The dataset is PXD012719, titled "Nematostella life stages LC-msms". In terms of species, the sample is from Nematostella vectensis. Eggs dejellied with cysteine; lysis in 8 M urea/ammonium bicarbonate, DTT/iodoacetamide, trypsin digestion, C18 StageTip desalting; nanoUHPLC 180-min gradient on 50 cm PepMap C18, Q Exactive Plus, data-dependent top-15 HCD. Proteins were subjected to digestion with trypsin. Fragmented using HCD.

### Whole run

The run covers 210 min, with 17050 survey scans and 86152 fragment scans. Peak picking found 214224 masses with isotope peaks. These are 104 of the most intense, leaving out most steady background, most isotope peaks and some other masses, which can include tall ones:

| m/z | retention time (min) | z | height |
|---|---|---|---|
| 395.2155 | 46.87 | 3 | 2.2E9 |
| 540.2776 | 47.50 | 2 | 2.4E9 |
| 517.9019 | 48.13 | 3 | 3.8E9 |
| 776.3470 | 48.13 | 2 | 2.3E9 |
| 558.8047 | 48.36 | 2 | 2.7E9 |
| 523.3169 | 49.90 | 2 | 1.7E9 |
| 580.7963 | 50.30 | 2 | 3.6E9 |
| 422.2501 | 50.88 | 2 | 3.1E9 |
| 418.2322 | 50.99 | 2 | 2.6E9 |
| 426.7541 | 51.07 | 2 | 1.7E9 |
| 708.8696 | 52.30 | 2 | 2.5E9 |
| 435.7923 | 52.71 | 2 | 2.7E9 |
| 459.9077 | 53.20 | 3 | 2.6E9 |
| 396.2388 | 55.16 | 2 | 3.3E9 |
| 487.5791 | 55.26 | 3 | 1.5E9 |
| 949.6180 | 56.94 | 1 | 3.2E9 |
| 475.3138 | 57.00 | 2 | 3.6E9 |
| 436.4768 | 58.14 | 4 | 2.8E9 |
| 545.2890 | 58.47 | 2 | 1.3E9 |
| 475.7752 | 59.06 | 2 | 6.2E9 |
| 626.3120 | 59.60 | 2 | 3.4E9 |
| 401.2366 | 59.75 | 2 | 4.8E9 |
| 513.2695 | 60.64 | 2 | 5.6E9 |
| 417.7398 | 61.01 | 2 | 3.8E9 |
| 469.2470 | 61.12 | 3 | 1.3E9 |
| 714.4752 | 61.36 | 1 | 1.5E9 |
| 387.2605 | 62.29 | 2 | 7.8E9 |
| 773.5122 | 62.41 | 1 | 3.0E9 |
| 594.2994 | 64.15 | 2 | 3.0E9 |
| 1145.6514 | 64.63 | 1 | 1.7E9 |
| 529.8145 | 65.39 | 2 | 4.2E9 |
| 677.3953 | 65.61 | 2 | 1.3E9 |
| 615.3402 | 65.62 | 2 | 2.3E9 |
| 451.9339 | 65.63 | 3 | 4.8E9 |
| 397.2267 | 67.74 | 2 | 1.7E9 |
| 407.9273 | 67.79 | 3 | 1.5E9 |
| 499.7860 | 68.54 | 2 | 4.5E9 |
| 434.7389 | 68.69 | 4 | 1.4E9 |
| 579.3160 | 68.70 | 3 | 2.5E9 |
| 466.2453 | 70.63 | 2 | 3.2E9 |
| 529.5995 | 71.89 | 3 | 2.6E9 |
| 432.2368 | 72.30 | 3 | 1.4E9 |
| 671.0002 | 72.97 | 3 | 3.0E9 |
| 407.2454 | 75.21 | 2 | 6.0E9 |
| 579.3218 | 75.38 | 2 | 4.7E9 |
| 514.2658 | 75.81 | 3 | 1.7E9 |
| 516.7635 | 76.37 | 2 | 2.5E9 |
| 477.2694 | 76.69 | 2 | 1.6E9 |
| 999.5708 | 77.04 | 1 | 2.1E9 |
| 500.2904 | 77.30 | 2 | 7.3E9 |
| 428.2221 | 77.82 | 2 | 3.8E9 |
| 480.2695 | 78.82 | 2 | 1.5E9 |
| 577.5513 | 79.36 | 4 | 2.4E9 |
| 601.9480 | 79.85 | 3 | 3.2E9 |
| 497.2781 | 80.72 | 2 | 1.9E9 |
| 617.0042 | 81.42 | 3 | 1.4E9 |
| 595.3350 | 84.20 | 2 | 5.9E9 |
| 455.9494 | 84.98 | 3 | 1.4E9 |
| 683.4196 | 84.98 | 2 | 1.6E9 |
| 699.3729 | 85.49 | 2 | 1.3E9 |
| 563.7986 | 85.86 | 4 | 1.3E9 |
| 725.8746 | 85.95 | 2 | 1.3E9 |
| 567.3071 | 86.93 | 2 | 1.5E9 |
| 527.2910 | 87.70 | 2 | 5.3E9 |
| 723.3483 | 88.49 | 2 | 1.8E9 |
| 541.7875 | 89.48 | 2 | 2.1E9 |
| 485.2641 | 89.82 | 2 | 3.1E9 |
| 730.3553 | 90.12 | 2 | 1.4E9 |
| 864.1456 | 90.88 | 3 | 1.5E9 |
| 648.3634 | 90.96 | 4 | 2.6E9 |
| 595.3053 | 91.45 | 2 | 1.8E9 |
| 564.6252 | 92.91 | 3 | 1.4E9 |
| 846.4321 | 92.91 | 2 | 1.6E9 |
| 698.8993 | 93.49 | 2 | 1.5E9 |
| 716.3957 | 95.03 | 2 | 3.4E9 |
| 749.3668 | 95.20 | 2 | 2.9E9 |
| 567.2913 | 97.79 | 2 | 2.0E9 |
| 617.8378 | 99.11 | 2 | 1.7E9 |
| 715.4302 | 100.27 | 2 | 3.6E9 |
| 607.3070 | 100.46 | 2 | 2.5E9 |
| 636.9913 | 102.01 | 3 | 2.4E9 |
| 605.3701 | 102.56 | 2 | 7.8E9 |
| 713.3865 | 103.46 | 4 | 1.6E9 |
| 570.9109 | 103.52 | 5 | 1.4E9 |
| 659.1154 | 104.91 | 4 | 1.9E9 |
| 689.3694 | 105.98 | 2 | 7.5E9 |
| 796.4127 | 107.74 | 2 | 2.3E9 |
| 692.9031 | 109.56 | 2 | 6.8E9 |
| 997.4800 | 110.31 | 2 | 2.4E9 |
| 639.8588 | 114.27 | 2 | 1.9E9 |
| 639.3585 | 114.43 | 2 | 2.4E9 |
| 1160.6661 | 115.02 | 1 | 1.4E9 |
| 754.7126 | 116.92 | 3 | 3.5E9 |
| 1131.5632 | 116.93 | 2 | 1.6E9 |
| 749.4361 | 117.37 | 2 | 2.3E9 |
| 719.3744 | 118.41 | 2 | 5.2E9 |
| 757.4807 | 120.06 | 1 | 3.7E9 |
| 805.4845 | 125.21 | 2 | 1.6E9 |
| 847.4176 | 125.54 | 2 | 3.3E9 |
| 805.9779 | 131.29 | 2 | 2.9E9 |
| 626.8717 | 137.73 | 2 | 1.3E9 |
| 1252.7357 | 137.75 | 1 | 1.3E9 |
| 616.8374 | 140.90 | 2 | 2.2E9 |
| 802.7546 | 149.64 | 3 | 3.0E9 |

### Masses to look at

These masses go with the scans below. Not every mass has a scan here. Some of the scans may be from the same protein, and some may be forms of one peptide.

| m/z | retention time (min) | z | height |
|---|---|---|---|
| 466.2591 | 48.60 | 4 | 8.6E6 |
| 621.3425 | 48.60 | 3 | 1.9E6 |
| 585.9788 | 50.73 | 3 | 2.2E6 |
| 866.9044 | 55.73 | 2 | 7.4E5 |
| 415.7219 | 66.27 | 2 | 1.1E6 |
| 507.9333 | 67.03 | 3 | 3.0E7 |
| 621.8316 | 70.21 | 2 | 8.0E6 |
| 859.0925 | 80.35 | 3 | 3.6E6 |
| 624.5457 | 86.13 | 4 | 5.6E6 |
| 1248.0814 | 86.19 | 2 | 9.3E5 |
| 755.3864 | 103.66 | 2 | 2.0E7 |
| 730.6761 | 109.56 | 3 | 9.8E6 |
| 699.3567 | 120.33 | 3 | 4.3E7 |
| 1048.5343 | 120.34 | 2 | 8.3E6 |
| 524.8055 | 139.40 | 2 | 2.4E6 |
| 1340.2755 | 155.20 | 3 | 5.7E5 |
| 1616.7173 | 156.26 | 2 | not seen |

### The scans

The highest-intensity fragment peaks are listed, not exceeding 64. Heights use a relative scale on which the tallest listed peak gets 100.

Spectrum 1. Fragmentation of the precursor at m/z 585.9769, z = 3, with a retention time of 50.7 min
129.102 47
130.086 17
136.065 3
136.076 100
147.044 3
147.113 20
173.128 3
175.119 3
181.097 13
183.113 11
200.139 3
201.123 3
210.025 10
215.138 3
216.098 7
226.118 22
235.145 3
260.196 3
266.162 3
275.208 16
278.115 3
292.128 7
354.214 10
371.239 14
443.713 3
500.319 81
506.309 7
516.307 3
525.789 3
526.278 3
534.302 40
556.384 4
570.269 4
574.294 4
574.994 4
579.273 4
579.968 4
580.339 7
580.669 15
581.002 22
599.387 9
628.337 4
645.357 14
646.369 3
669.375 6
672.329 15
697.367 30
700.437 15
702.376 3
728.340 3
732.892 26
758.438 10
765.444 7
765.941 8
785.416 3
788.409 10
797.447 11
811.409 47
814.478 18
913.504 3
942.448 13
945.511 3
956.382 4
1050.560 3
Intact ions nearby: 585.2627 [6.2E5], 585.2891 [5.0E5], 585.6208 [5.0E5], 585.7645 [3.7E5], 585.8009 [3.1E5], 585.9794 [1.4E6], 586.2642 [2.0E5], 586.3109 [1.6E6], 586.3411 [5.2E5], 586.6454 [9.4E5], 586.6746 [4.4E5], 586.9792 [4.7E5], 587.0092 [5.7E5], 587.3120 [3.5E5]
Assigned peaks: y1-H2O 129.102, y1-NH3 130.086, imm Y 136.076, y1 147.113, internal TV-CO 173.128, internal TV-H2O 183.113, internal TV 201.123, internal TL 215.138, internal NT 216.098, internal PQ 226.118, y2 275.208, internal YN 278.115, b3-NH3 354.214, b3 371.239, y4 500.319, a4 506.309, b4 534.302, b9-H2O 2+ 570.269, b9 2+ 579.273, y5 599.387, a5 669.375, b5 697.367, y6 700.437, y7-NH3 797.447, b6 811.409, y7 814.478, b7 942.448, y8 945.511
Call: RTLYYNMNTVPQKK, firm, 99%

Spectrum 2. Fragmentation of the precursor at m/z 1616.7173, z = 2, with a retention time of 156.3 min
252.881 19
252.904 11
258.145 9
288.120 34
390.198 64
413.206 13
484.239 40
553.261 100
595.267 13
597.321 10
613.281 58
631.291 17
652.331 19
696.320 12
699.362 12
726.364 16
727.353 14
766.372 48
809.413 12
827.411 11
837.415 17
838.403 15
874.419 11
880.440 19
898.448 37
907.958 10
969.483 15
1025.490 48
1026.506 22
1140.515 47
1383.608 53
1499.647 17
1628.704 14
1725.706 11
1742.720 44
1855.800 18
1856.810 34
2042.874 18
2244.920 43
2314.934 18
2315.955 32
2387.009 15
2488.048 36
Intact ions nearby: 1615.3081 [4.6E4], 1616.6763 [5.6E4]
Assigned peaks: y2-H2O 258.145, internal SEA 288.120, y3 390.198, b4-H2O 413.206, y4 553.261, b6-H2O 613.281, b6 631.291, y5 652.331, b7-H2O 726.364, y6 766.372, b8-H2O 827.411, y7 837.415, b9-H2O 898.448, b10-H2O 969.483, y9 1025.490, y10 1140.515, y12 1383.608, y15-NH3 1725.706, y15 1742.720, y16 1855.800, y16 M+1 1856.810
Call: ETISEALTAASDWLDEDGWDSTANVYNEK via the M+2 peak, good, 90%

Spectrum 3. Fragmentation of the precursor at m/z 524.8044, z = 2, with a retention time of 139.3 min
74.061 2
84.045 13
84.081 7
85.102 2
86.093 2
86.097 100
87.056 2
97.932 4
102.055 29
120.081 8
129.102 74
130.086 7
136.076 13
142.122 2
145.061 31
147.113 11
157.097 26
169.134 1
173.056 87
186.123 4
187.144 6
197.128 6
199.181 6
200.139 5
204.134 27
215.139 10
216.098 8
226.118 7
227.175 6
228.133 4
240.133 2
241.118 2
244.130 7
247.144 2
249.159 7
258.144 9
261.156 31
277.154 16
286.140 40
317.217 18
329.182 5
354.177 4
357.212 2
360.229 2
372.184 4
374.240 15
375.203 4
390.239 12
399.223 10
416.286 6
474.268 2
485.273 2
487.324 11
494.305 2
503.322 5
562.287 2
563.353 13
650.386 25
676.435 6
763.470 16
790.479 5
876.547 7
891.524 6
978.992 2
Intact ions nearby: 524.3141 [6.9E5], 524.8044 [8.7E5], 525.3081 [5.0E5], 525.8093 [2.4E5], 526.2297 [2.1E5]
Assigned peaks: imm E-H2O 84.045, imm K-NH3 84.081, imm L/I 86.097, imm N 87.056, imm E 102.055, y1-H2O 129.102, y1-NH3 130.086, imm Y 136.076, a1 145.061, y1 147.113, b1 173.056, internal LL-CO 199.181, internal LN-CO 200.139, internal LL 227.175, internal LN 228.133, y2-NH3 244.130, internal LY-CO 249.159, a2 258.144, y2 261.156, internal LY 277.154, b2 286.140, y3-NH3 357.212, y3 374.240, internal LLY 390.239, b3 399.223, y4 487.324, internal LLYL 503.322, b4 562.287, y5 650.386, y6 763.470, y7 876.547
Call: [Carbamyl]-ELLYLLNK, good, 90%

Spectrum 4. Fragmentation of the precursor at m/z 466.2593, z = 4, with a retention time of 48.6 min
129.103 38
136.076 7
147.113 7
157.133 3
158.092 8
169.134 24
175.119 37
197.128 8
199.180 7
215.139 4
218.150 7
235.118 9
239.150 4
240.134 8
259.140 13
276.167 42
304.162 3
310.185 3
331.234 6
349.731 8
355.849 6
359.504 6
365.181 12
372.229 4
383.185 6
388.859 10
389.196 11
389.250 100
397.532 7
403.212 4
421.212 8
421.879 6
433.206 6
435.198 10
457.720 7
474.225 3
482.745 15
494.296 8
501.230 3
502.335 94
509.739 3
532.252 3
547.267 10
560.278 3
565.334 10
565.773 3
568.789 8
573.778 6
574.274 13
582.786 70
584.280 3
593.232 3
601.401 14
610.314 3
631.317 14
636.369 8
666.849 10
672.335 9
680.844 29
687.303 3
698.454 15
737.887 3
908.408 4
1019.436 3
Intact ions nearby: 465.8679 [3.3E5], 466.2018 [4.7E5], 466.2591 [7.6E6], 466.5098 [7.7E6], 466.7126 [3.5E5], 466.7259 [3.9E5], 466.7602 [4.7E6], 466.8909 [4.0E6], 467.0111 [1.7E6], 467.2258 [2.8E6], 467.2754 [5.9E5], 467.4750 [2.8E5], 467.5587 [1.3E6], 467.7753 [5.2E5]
Assigned peaks: y1-NH3 158.092, internal PV-CO 169.134, y1 175.119, internal PV 197.128, internal LT 215.139, internal PH 235.118, b2-H2O 239.150, b2-NH3 240.134, y2-NH3 259.140, y2 276.167, y6 2+ 349.731, b9 3+ 365.181, y3-NH3 372.229, b10 3+ 388.859, b10 3+ M+1 389.196, y3 389.250, b11 3+ 421.212, internal PHEA 435.198, b8 2+ 482.745, b4 501.230, y4 502.335, internal PHEAP 532.252, b9 2+ 547.267, b10-H2O 2+ 573.778, b10-NH3 2+ 574.274, b10 2+ 582.786, y5 601.401, b11 2+ 631.317, b12-NH3 2+ 672.335, b12 2+ 680.844, y6 698.454
Call: KQDETKPHEAPVLLTR, firm, 99%

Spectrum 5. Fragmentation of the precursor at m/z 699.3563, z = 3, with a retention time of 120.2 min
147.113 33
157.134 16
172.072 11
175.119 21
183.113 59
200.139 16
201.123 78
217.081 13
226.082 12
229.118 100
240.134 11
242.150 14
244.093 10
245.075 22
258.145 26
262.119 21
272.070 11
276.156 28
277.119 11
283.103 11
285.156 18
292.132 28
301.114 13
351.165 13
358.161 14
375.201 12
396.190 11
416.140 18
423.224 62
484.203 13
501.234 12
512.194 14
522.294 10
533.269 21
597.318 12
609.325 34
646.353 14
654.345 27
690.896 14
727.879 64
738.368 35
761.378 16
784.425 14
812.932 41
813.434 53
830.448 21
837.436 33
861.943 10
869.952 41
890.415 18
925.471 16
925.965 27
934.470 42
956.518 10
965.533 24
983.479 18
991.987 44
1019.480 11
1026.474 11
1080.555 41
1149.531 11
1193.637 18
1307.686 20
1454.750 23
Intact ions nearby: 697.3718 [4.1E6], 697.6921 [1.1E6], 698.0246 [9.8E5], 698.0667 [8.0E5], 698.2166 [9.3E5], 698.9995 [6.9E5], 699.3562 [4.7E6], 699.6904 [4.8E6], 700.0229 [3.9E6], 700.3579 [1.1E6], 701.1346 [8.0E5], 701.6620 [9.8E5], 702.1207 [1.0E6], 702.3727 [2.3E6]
Assigned peaks: y1 147.113, internal NG 172.072, a2 201.123, internal ES 217.081, internal EN-H2O 226.082, b2 229.118, internal EN 244.093, internal DE 245.075, y2-H2O 258.145, internal FN 262.119, y2 276.156, internal FE 277.119, internal ENG-H2O 283.103, internal NGL 285.156, internal ENG 301.114, b3 358.161, internal LFN 375.201, internal DENG 416.140, y3 423.224, b5-NH3 512.194, y4 522.294, y10 2+ 597.318, y5 609.325, y11 2+ 654.345, y12 2+ 727.879, y6 738.368, y13 2+ 784.425, y14 2+ 812.932, y14 2+ M+1 813.434, y7 837.436, y15 2+ 869.952, y16-H2O 2+ 925.471, y16-NH3 2+ 925.965, y16 2+ 934.470, y8 965.533, y17-NH3 2+ 983.479, y17 2+ 991.987, y9 1080.555, y10 1193.637, y11 1307.686, y12 1454.750
Call: LDENGLFNIDKVESVFEK, firm, 99%

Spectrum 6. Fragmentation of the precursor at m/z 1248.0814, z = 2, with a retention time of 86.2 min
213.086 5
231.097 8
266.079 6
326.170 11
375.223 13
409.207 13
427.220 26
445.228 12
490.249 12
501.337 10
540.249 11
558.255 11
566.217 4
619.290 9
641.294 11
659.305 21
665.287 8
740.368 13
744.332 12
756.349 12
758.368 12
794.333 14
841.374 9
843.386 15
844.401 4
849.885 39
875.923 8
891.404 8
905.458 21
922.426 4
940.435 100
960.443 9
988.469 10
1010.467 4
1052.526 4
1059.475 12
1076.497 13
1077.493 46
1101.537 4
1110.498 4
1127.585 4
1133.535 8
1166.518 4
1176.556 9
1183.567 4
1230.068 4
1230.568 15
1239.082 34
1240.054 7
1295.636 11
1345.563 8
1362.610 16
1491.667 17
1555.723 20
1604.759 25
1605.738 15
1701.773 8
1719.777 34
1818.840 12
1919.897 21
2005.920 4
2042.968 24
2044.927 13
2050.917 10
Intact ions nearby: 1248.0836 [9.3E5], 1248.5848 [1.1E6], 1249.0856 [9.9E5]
Assigned peaks: b2-H2O 213.086, b2 231.097, b3-H2O 326.170, y3 375.223, b4-H2O 427.220, b4 445.228, y4 490.249, b5-H2O 558.255, internal PSHED 566.217, y5 619.290, b6-H2O 659.305, internal PSHEDV 665.287, y6 756.349, b7-H2O 758.368, y7 843.386, b8 891.404, y8-H2O 922.426, y8 940.435, y17 2+ 960.443, y9-H2O 1059.475, y19 2+ 1076.497, y9 1077.493, b20 2+ 1110.498, b10 1133.535, y10 1176.556, y21 2+ 1183.567, b11-H2O 1230.568, p-H2O 2+ 1239.082, y12 1362.610, y13 1491.667, b14 1555.723, y14 1604.759, y15-H2O 1701.773, y15 1719.777, y16 1818.840, y17 1919.897, b18 2005.920, y18 2050.917
Call: ETLTMTVDLEDAVHPSHEDVEK, firm, 99%

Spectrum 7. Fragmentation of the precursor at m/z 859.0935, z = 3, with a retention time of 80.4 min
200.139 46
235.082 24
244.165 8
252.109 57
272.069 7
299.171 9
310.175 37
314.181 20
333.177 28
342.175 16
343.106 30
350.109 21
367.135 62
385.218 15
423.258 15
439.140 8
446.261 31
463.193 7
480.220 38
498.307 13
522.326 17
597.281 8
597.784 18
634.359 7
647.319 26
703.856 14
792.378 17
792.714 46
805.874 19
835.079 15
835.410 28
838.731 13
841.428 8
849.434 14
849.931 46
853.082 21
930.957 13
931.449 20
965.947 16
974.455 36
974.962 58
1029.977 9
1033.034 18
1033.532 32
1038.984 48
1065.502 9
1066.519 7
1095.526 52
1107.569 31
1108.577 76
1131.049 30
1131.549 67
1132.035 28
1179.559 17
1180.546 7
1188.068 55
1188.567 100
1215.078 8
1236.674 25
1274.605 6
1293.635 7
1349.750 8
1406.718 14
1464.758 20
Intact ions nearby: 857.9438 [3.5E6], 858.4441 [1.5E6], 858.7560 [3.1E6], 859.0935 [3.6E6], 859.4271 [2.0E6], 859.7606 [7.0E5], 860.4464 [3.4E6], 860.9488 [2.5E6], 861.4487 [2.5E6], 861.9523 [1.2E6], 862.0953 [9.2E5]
Assigned peaks: b2 200.139, internal NAL 299.171, b3 314.181, y3 333.177, b4 385.218, y4 446.261, b5 498.307, y21 3+ 792.378, y21 3+ M+1 792.714, y14 2+ 805.874, y22 3+ 835.079, y22 3+ M+1 835.410, p-NH3 3+ 853.082, y16 2+ 930.957, y17-NH3 2+ 965.947, y17 2+ 974.455, y17 2+ M+1 974.962, y18-H2O 2+ 1029.977, y18 2+ 1038.984, y19 2+ 1095.526, y20 2+ 1131.049, y20 2+ M+1 1131.549, y21-NH3 2+ 1179.559, y21 2+ 1188.068, y21 2+ M+1 1188.567
Call: AKNALESHIFGVRDEMNSELGEK via the M+1 peak, good, 90%

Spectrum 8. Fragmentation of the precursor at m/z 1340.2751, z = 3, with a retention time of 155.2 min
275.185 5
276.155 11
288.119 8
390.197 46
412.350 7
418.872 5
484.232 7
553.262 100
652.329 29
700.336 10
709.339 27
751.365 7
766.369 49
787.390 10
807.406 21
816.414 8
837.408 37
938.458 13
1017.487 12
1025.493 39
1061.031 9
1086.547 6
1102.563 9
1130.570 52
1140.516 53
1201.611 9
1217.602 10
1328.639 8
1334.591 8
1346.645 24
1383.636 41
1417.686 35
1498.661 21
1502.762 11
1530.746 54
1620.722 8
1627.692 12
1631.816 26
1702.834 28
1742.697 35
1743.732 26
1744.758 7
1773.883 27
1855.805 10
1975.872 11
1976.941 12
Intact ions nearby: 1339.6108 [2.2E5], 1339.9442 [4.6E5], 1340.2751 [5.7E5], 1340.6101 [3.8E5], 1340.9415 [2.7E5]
Assigned peaks: y2 276.155, internal SEA 288.119, y3 390.197, b5-H2O 484.232, y4 553.262, y5 652.329, b13-H2O 2+ 700.336, b13 2+ 709.339, y6 766.369, b7 787.390, b15-H2O 2+ 807.406, b15 2+ 816.414, y7 837.408, y8 938.458, b9 1017.487, y9 1025.493, b10 1130.570, y10 1140.516, b11 1217.602, b12-H2O 1328.639, b12 1346.645, y12 1383.636, b13 1417.686, y13 1498.661, a14 1502.762, b14 1530.746, y14 1627.692, b15 1631.816, b16 1702.834, y15 1742.697, b17 1773.883, y16 1855.805
Call: LSTEAERETISEALTAASDWLDEDGWDSTANVYNEK via the M+2 peak, firm, 99%

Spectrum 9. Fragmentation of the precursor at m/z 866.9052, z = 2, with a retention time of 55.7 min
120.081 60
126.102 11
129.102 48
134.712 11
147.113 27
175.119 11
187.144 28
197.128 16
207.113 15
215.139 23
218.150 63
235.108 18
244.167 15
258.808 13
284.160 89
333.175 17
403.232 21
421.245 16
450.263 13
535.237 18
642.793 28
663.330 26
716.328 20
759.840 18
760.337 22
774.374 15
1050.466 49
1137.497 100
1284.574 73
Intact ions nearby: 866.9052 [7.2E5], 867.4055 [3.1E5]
Assigned peaks: imm F 120.081, y1-H2O 129.102, y1 147.113, a2 187.144, b2-H2O 197.128, internal SF-CO 207.113, b2 215.139, y2 218.150, internal SF 235.108, b3-H2O 284.160, y3 333.175, y5 535.237, y12 2+ 642.793, y6 663.330, y13 2+ 716.328, y14 2+ 759.840, y14 2+ M+1 760.337, y7-H2O 774.374, y10 1050.466, y11 1137.497, y12 1284.574
Call: ITSFFSGSNEKSDDAK, firm, 99%

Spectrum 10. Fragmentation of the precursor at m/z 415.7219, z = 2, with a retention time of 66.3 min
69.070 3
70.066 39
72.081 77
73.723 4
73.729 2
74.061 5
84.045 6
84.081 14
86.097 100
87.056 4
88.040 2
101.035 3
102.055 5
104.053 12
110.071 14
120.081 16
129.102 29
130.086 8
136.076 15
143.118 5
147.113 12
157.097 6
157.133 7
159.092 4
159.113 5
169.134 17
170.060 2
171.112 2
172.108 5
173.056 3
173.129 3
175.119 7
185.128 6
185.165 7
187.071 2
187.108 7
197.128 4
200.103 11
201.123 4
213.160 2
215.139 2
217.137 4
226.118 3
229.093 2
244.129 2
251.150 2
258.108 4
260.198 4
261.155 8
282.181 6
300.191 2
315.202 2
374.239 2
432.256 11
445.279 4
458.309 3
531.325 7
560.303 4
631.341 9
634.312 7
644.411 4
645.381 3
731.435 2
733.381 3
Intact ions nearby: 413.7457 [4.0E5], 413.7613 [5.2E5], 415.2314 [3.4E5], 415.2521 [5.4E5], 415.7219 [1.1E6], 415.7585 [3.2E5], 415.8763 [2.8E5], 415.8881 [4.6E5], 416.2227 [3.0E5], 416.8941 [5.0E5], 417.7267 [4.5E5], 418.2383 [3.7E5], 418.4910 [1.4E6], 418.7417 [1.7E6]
Assigned peaks: imm V 72.081, imm K-NH3 84.081, imm L/I 86.097, imm N 87.056, imm D 88.040, b1 101.035, y1-H2O 129.102, y1-NH3 130.086, internal VA-CO 143.118, y1 147.113, internal AL-CO 157.133, internal VA 171.112, a2 172.108, internal AL 185.128, internal AD 187.071, b2 200.103, y2-NH3 244.129, internal ADA 258.108, y2 261.155, y3 374.239, y4 445.279, y5 560.303, y6 631.341
Call: [Carbamyl]-GVADALNK, fair, 75%

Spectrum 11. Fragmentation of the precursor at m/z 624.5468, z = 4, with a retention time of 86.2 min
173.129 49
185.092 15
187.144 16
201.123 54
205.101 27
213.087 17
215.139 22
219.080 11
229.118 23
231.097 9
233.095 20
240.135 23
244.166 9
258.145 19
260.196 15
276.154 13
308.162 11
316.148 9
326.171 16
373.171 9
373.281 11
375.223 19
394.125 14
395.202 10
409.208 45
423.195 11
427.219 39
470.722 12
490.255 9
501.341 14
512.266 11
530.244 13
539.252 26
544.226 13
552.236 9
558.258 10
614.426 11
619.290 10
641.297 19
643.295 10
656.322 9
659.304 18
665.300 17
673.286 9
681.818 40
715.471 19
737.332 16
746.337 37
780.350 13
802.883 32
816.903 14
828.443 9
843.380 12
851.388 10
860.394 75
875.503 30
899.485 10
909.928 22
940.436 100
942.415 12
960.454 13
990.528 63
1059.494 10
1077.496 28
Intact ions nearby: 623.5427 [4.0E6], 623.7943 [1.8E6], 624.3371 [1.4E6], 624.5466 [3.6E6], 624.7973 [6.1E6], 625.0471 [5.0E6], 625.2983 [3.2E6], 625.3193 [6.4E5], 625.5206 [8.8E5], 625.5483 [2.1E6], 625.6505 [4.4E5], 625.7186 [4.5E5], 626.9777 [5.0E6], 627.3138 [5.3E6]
The same neutral mass as scan 6, at another charge and at about the same time. Recurring here: that scan's b2, y3, y4, y5, y7, y8, y9 and y17 2+.
Assigned peaks: internal TV-CO 173.129, internal PS 185.092, internal TL-CO 187.144, internal TV 201.123, internal TM-CO 205.101, b2-H2O 213.087, internal TL 215.139, internal DL 229.118, b2 231.097, internal TM 233.095, y2-H2O 258.145, y2 276.154, internal TVD 316.148, b3-H2O 326.171, y3 375.223, internal DAVH 423.195, b4-H2O 427.219, y8 2+ 470.722, y4 490.255, y9-H2O 2+ 530.244, y9 2+ 539.252, b5-H2O 558.258, y5 619.290, b6-H2O 659.304, y12 2+ 681.818, y13-H2O 2+ 737.332, y13 2+ 746.337, y14 2+ 802.883, y7 843.380, y15-H2O 2+ 851.388, y15 2+ 860.394, y16 2+ 909.928, y8 940.436, y17 2+ 960.454, y9-H2O 1059.494, y9 1077.496
Call: ETLTMTVDLEDAVHPSHEDVEK, firm, 99%
Probable second peptide in the scan: GSIDC[Carbamidomethyl]TIQILK (2+), giving y2 260.196, b4 373.171, y3 373.281, y4 501.341, y5 614.426, y6 715.471, y7 875.503, y8 990.528

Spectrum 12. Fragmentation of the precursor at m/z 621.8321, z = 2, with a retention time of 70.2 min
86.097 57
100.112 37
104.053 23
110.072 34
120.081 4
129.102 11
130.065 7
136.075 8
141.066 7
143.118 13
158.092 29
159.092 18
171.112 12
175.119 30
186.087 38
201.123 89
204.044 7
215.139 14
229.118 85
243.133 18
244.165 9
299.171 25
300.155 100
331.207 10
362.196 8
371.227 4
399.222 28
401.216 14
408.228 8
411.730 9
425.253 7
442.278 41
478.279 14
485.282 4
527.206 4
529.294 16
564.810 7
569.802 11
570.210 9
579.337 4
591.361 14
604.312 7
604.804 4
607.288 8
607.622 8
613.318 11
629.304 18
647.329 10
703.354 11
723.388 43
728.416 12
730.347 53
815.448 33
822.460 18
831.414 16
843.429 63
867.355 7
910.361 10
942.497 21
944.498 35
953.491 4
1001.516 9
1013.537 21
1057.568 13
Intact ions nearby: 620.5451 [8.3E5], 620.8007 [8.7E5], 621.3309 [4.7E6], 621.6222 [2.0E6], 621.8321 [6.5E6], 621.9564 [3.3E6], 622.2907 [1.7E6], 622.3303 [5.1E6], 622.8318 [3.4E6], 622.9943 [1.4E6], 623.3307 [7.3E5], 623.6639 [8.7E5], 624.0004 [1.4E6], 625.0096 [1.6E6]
Assigned peaks: imm L/I 86.097, imm H 110.072, imm F 120.081, a2 158.092, y1 175.119, b2 186.087, b3 299.171, y3 331.207, y7-H2O 2+ 399.222, y7 2+ 408.228, y4 478.279, y9 2+ 529.294, y10 2+ 564.810, y5 591.361, p-NH3 2+ 613.318, y6 728.416, y7 815.448, y8 944.498, y9 1057.568
Call: NALESHIFGVR, firm, 99%

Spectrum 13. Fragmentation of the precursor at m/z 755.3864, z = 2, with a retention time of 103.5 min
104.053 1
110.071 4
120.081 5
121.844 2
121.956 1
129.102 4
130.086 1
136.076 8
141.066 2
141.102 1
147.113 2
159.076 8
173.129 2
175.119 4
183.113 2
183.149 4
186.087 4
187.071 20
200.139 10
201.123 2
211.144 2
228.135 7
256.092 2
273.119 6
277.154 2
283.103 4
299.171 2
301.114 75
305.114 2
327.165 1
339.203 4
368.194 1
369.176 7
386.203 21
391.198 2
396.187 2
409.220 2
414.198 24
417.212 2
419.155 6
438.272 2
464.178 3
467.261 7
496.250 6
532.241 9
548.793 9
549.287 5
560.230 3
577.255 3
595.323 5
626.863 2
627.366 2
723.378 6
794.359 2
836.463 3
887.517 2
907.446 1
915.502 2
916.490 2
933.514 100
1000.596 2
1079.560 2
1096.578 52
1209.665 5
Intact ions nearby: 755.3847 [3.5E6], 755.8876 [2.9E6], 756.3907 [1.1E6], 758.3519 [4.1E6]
Assigned peaks: imm F 120.081, imm Y 136.076, a2 159.076, y1 175.119, internal PI-CO 183.149, internal AN 186.087, b2 187.071, internal NI-CO 200.139, internal PI 211.144, internal NI 228.135, a3 273.119, internal IY 277.154, b3-H2O 283.103, internal ANI 299.171, b3 301.114, internal PIQ 339.203, a4 386.203, internal NIY 391.198, b4-H2O 396.187, y3 409.220, b4 414.198, internal PIQV 438.272, y8 2+ 467.261, y4 496.250, y9 2+ 548.793, b5-NH3 560.230, b5 577.255, y5 595.323, y6 723.378, y7 836.463, y8-H2O 915.502, y8-NH3 916.490, y8 933.514, y9-NH3 1079.560, y9 1096.578, y10 1209.665
Call: DANIYPIQVSFSR, firm, 99%

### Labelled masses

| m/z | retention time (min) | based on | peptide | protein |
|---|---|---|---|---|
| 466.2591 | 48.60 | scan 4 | KQDETKPHEAPVLLTR | Hypoxia up-regulated protein 1 (A7SM46) |
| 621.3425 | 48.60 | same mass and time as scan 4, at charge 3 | KQDETKPHEAPVLLTR | Hypoxia up-regulated protein 1 (A7SM46) |
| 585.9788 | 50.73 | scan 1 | RTLYYNMNTVPQKK | Hypoxia up-regulated protein 1 (A7SM46) |
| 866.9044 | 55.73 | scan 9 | ITSFFSGSNEKSDDAK | Hypoxia up-regulated protein 1 (A7SM46) |
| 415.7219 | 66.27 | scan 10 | [Carbamyl]-GVADALNK (uncertain) | Hypoxia up-regulated protein 1 (A7SM46), if the peptide is right |
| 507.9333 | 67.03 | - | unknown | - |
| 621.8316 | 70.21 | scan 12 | NALESHIFGVR | Hypoxia up-regulated protein 1 (A7SM46) |
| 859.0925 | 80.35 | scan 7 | AKNALESHIFGVRDEMNSELGEK via the M+1 peak | Hypoxia up-regulated protein 1 (A7SM46) |
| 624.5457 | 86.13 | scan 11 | ETLTMTVDLEDAVHPSHEDVEK | Hypoxia up-regulated protein 1 (A7SM46) |
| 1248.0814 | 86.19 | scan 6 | ETLTMTVDLEDAVHPSHEDVEK | Hypoxia up-regulated protein 1 (A7SM46) |
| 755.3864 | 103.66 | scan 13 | DANIYPIQVSFSR | Hypoxia up-regulated protein 1 (A7SM46) |
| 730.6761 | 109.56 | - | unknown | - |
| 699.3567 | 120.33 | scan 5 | LDENGLFNIDKVESVFEK | Hypoxia up-regulated protein 1 (A7SM46) |
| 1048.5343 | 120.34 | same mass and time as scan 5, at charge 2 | LDENGLFNIDKVESVFEK | Hypoxia up-regulated protein 1 (A7SM46) |
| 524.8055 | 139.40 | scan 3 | [Carbamyl]-ELLYLLNK | Hypoxia up-regulated protein 1 (A7SM46) |
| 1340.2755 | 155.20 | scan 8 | LSTEAERETISEALTAASDWLDEDGWDSTANVYNEK via the M+2 peak | Hypoxia up-regulated protein 1 (A7SM46) |
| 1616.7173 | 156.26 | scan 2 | ETISEALTAASDWLDEDGWDSTANVYNEK via the M+2 peak | Hypoxia up-regulated protein 1 (A7SM46) |

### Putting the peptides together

- Scans 1, 2, 3, 4, 5, 6, 7, 8, 9, 11, 12 and 13: 11 peptides of Hypoxia up-regulated protein 1 (NEMVEDRAFT_v1g172038, A7SM46). These scans cover residues 435-447, 463-476, 543-560, 580-595, 708-729, 750-808, 885-900 and 912-919 of its 938 residues. Scan 10 may belong here too.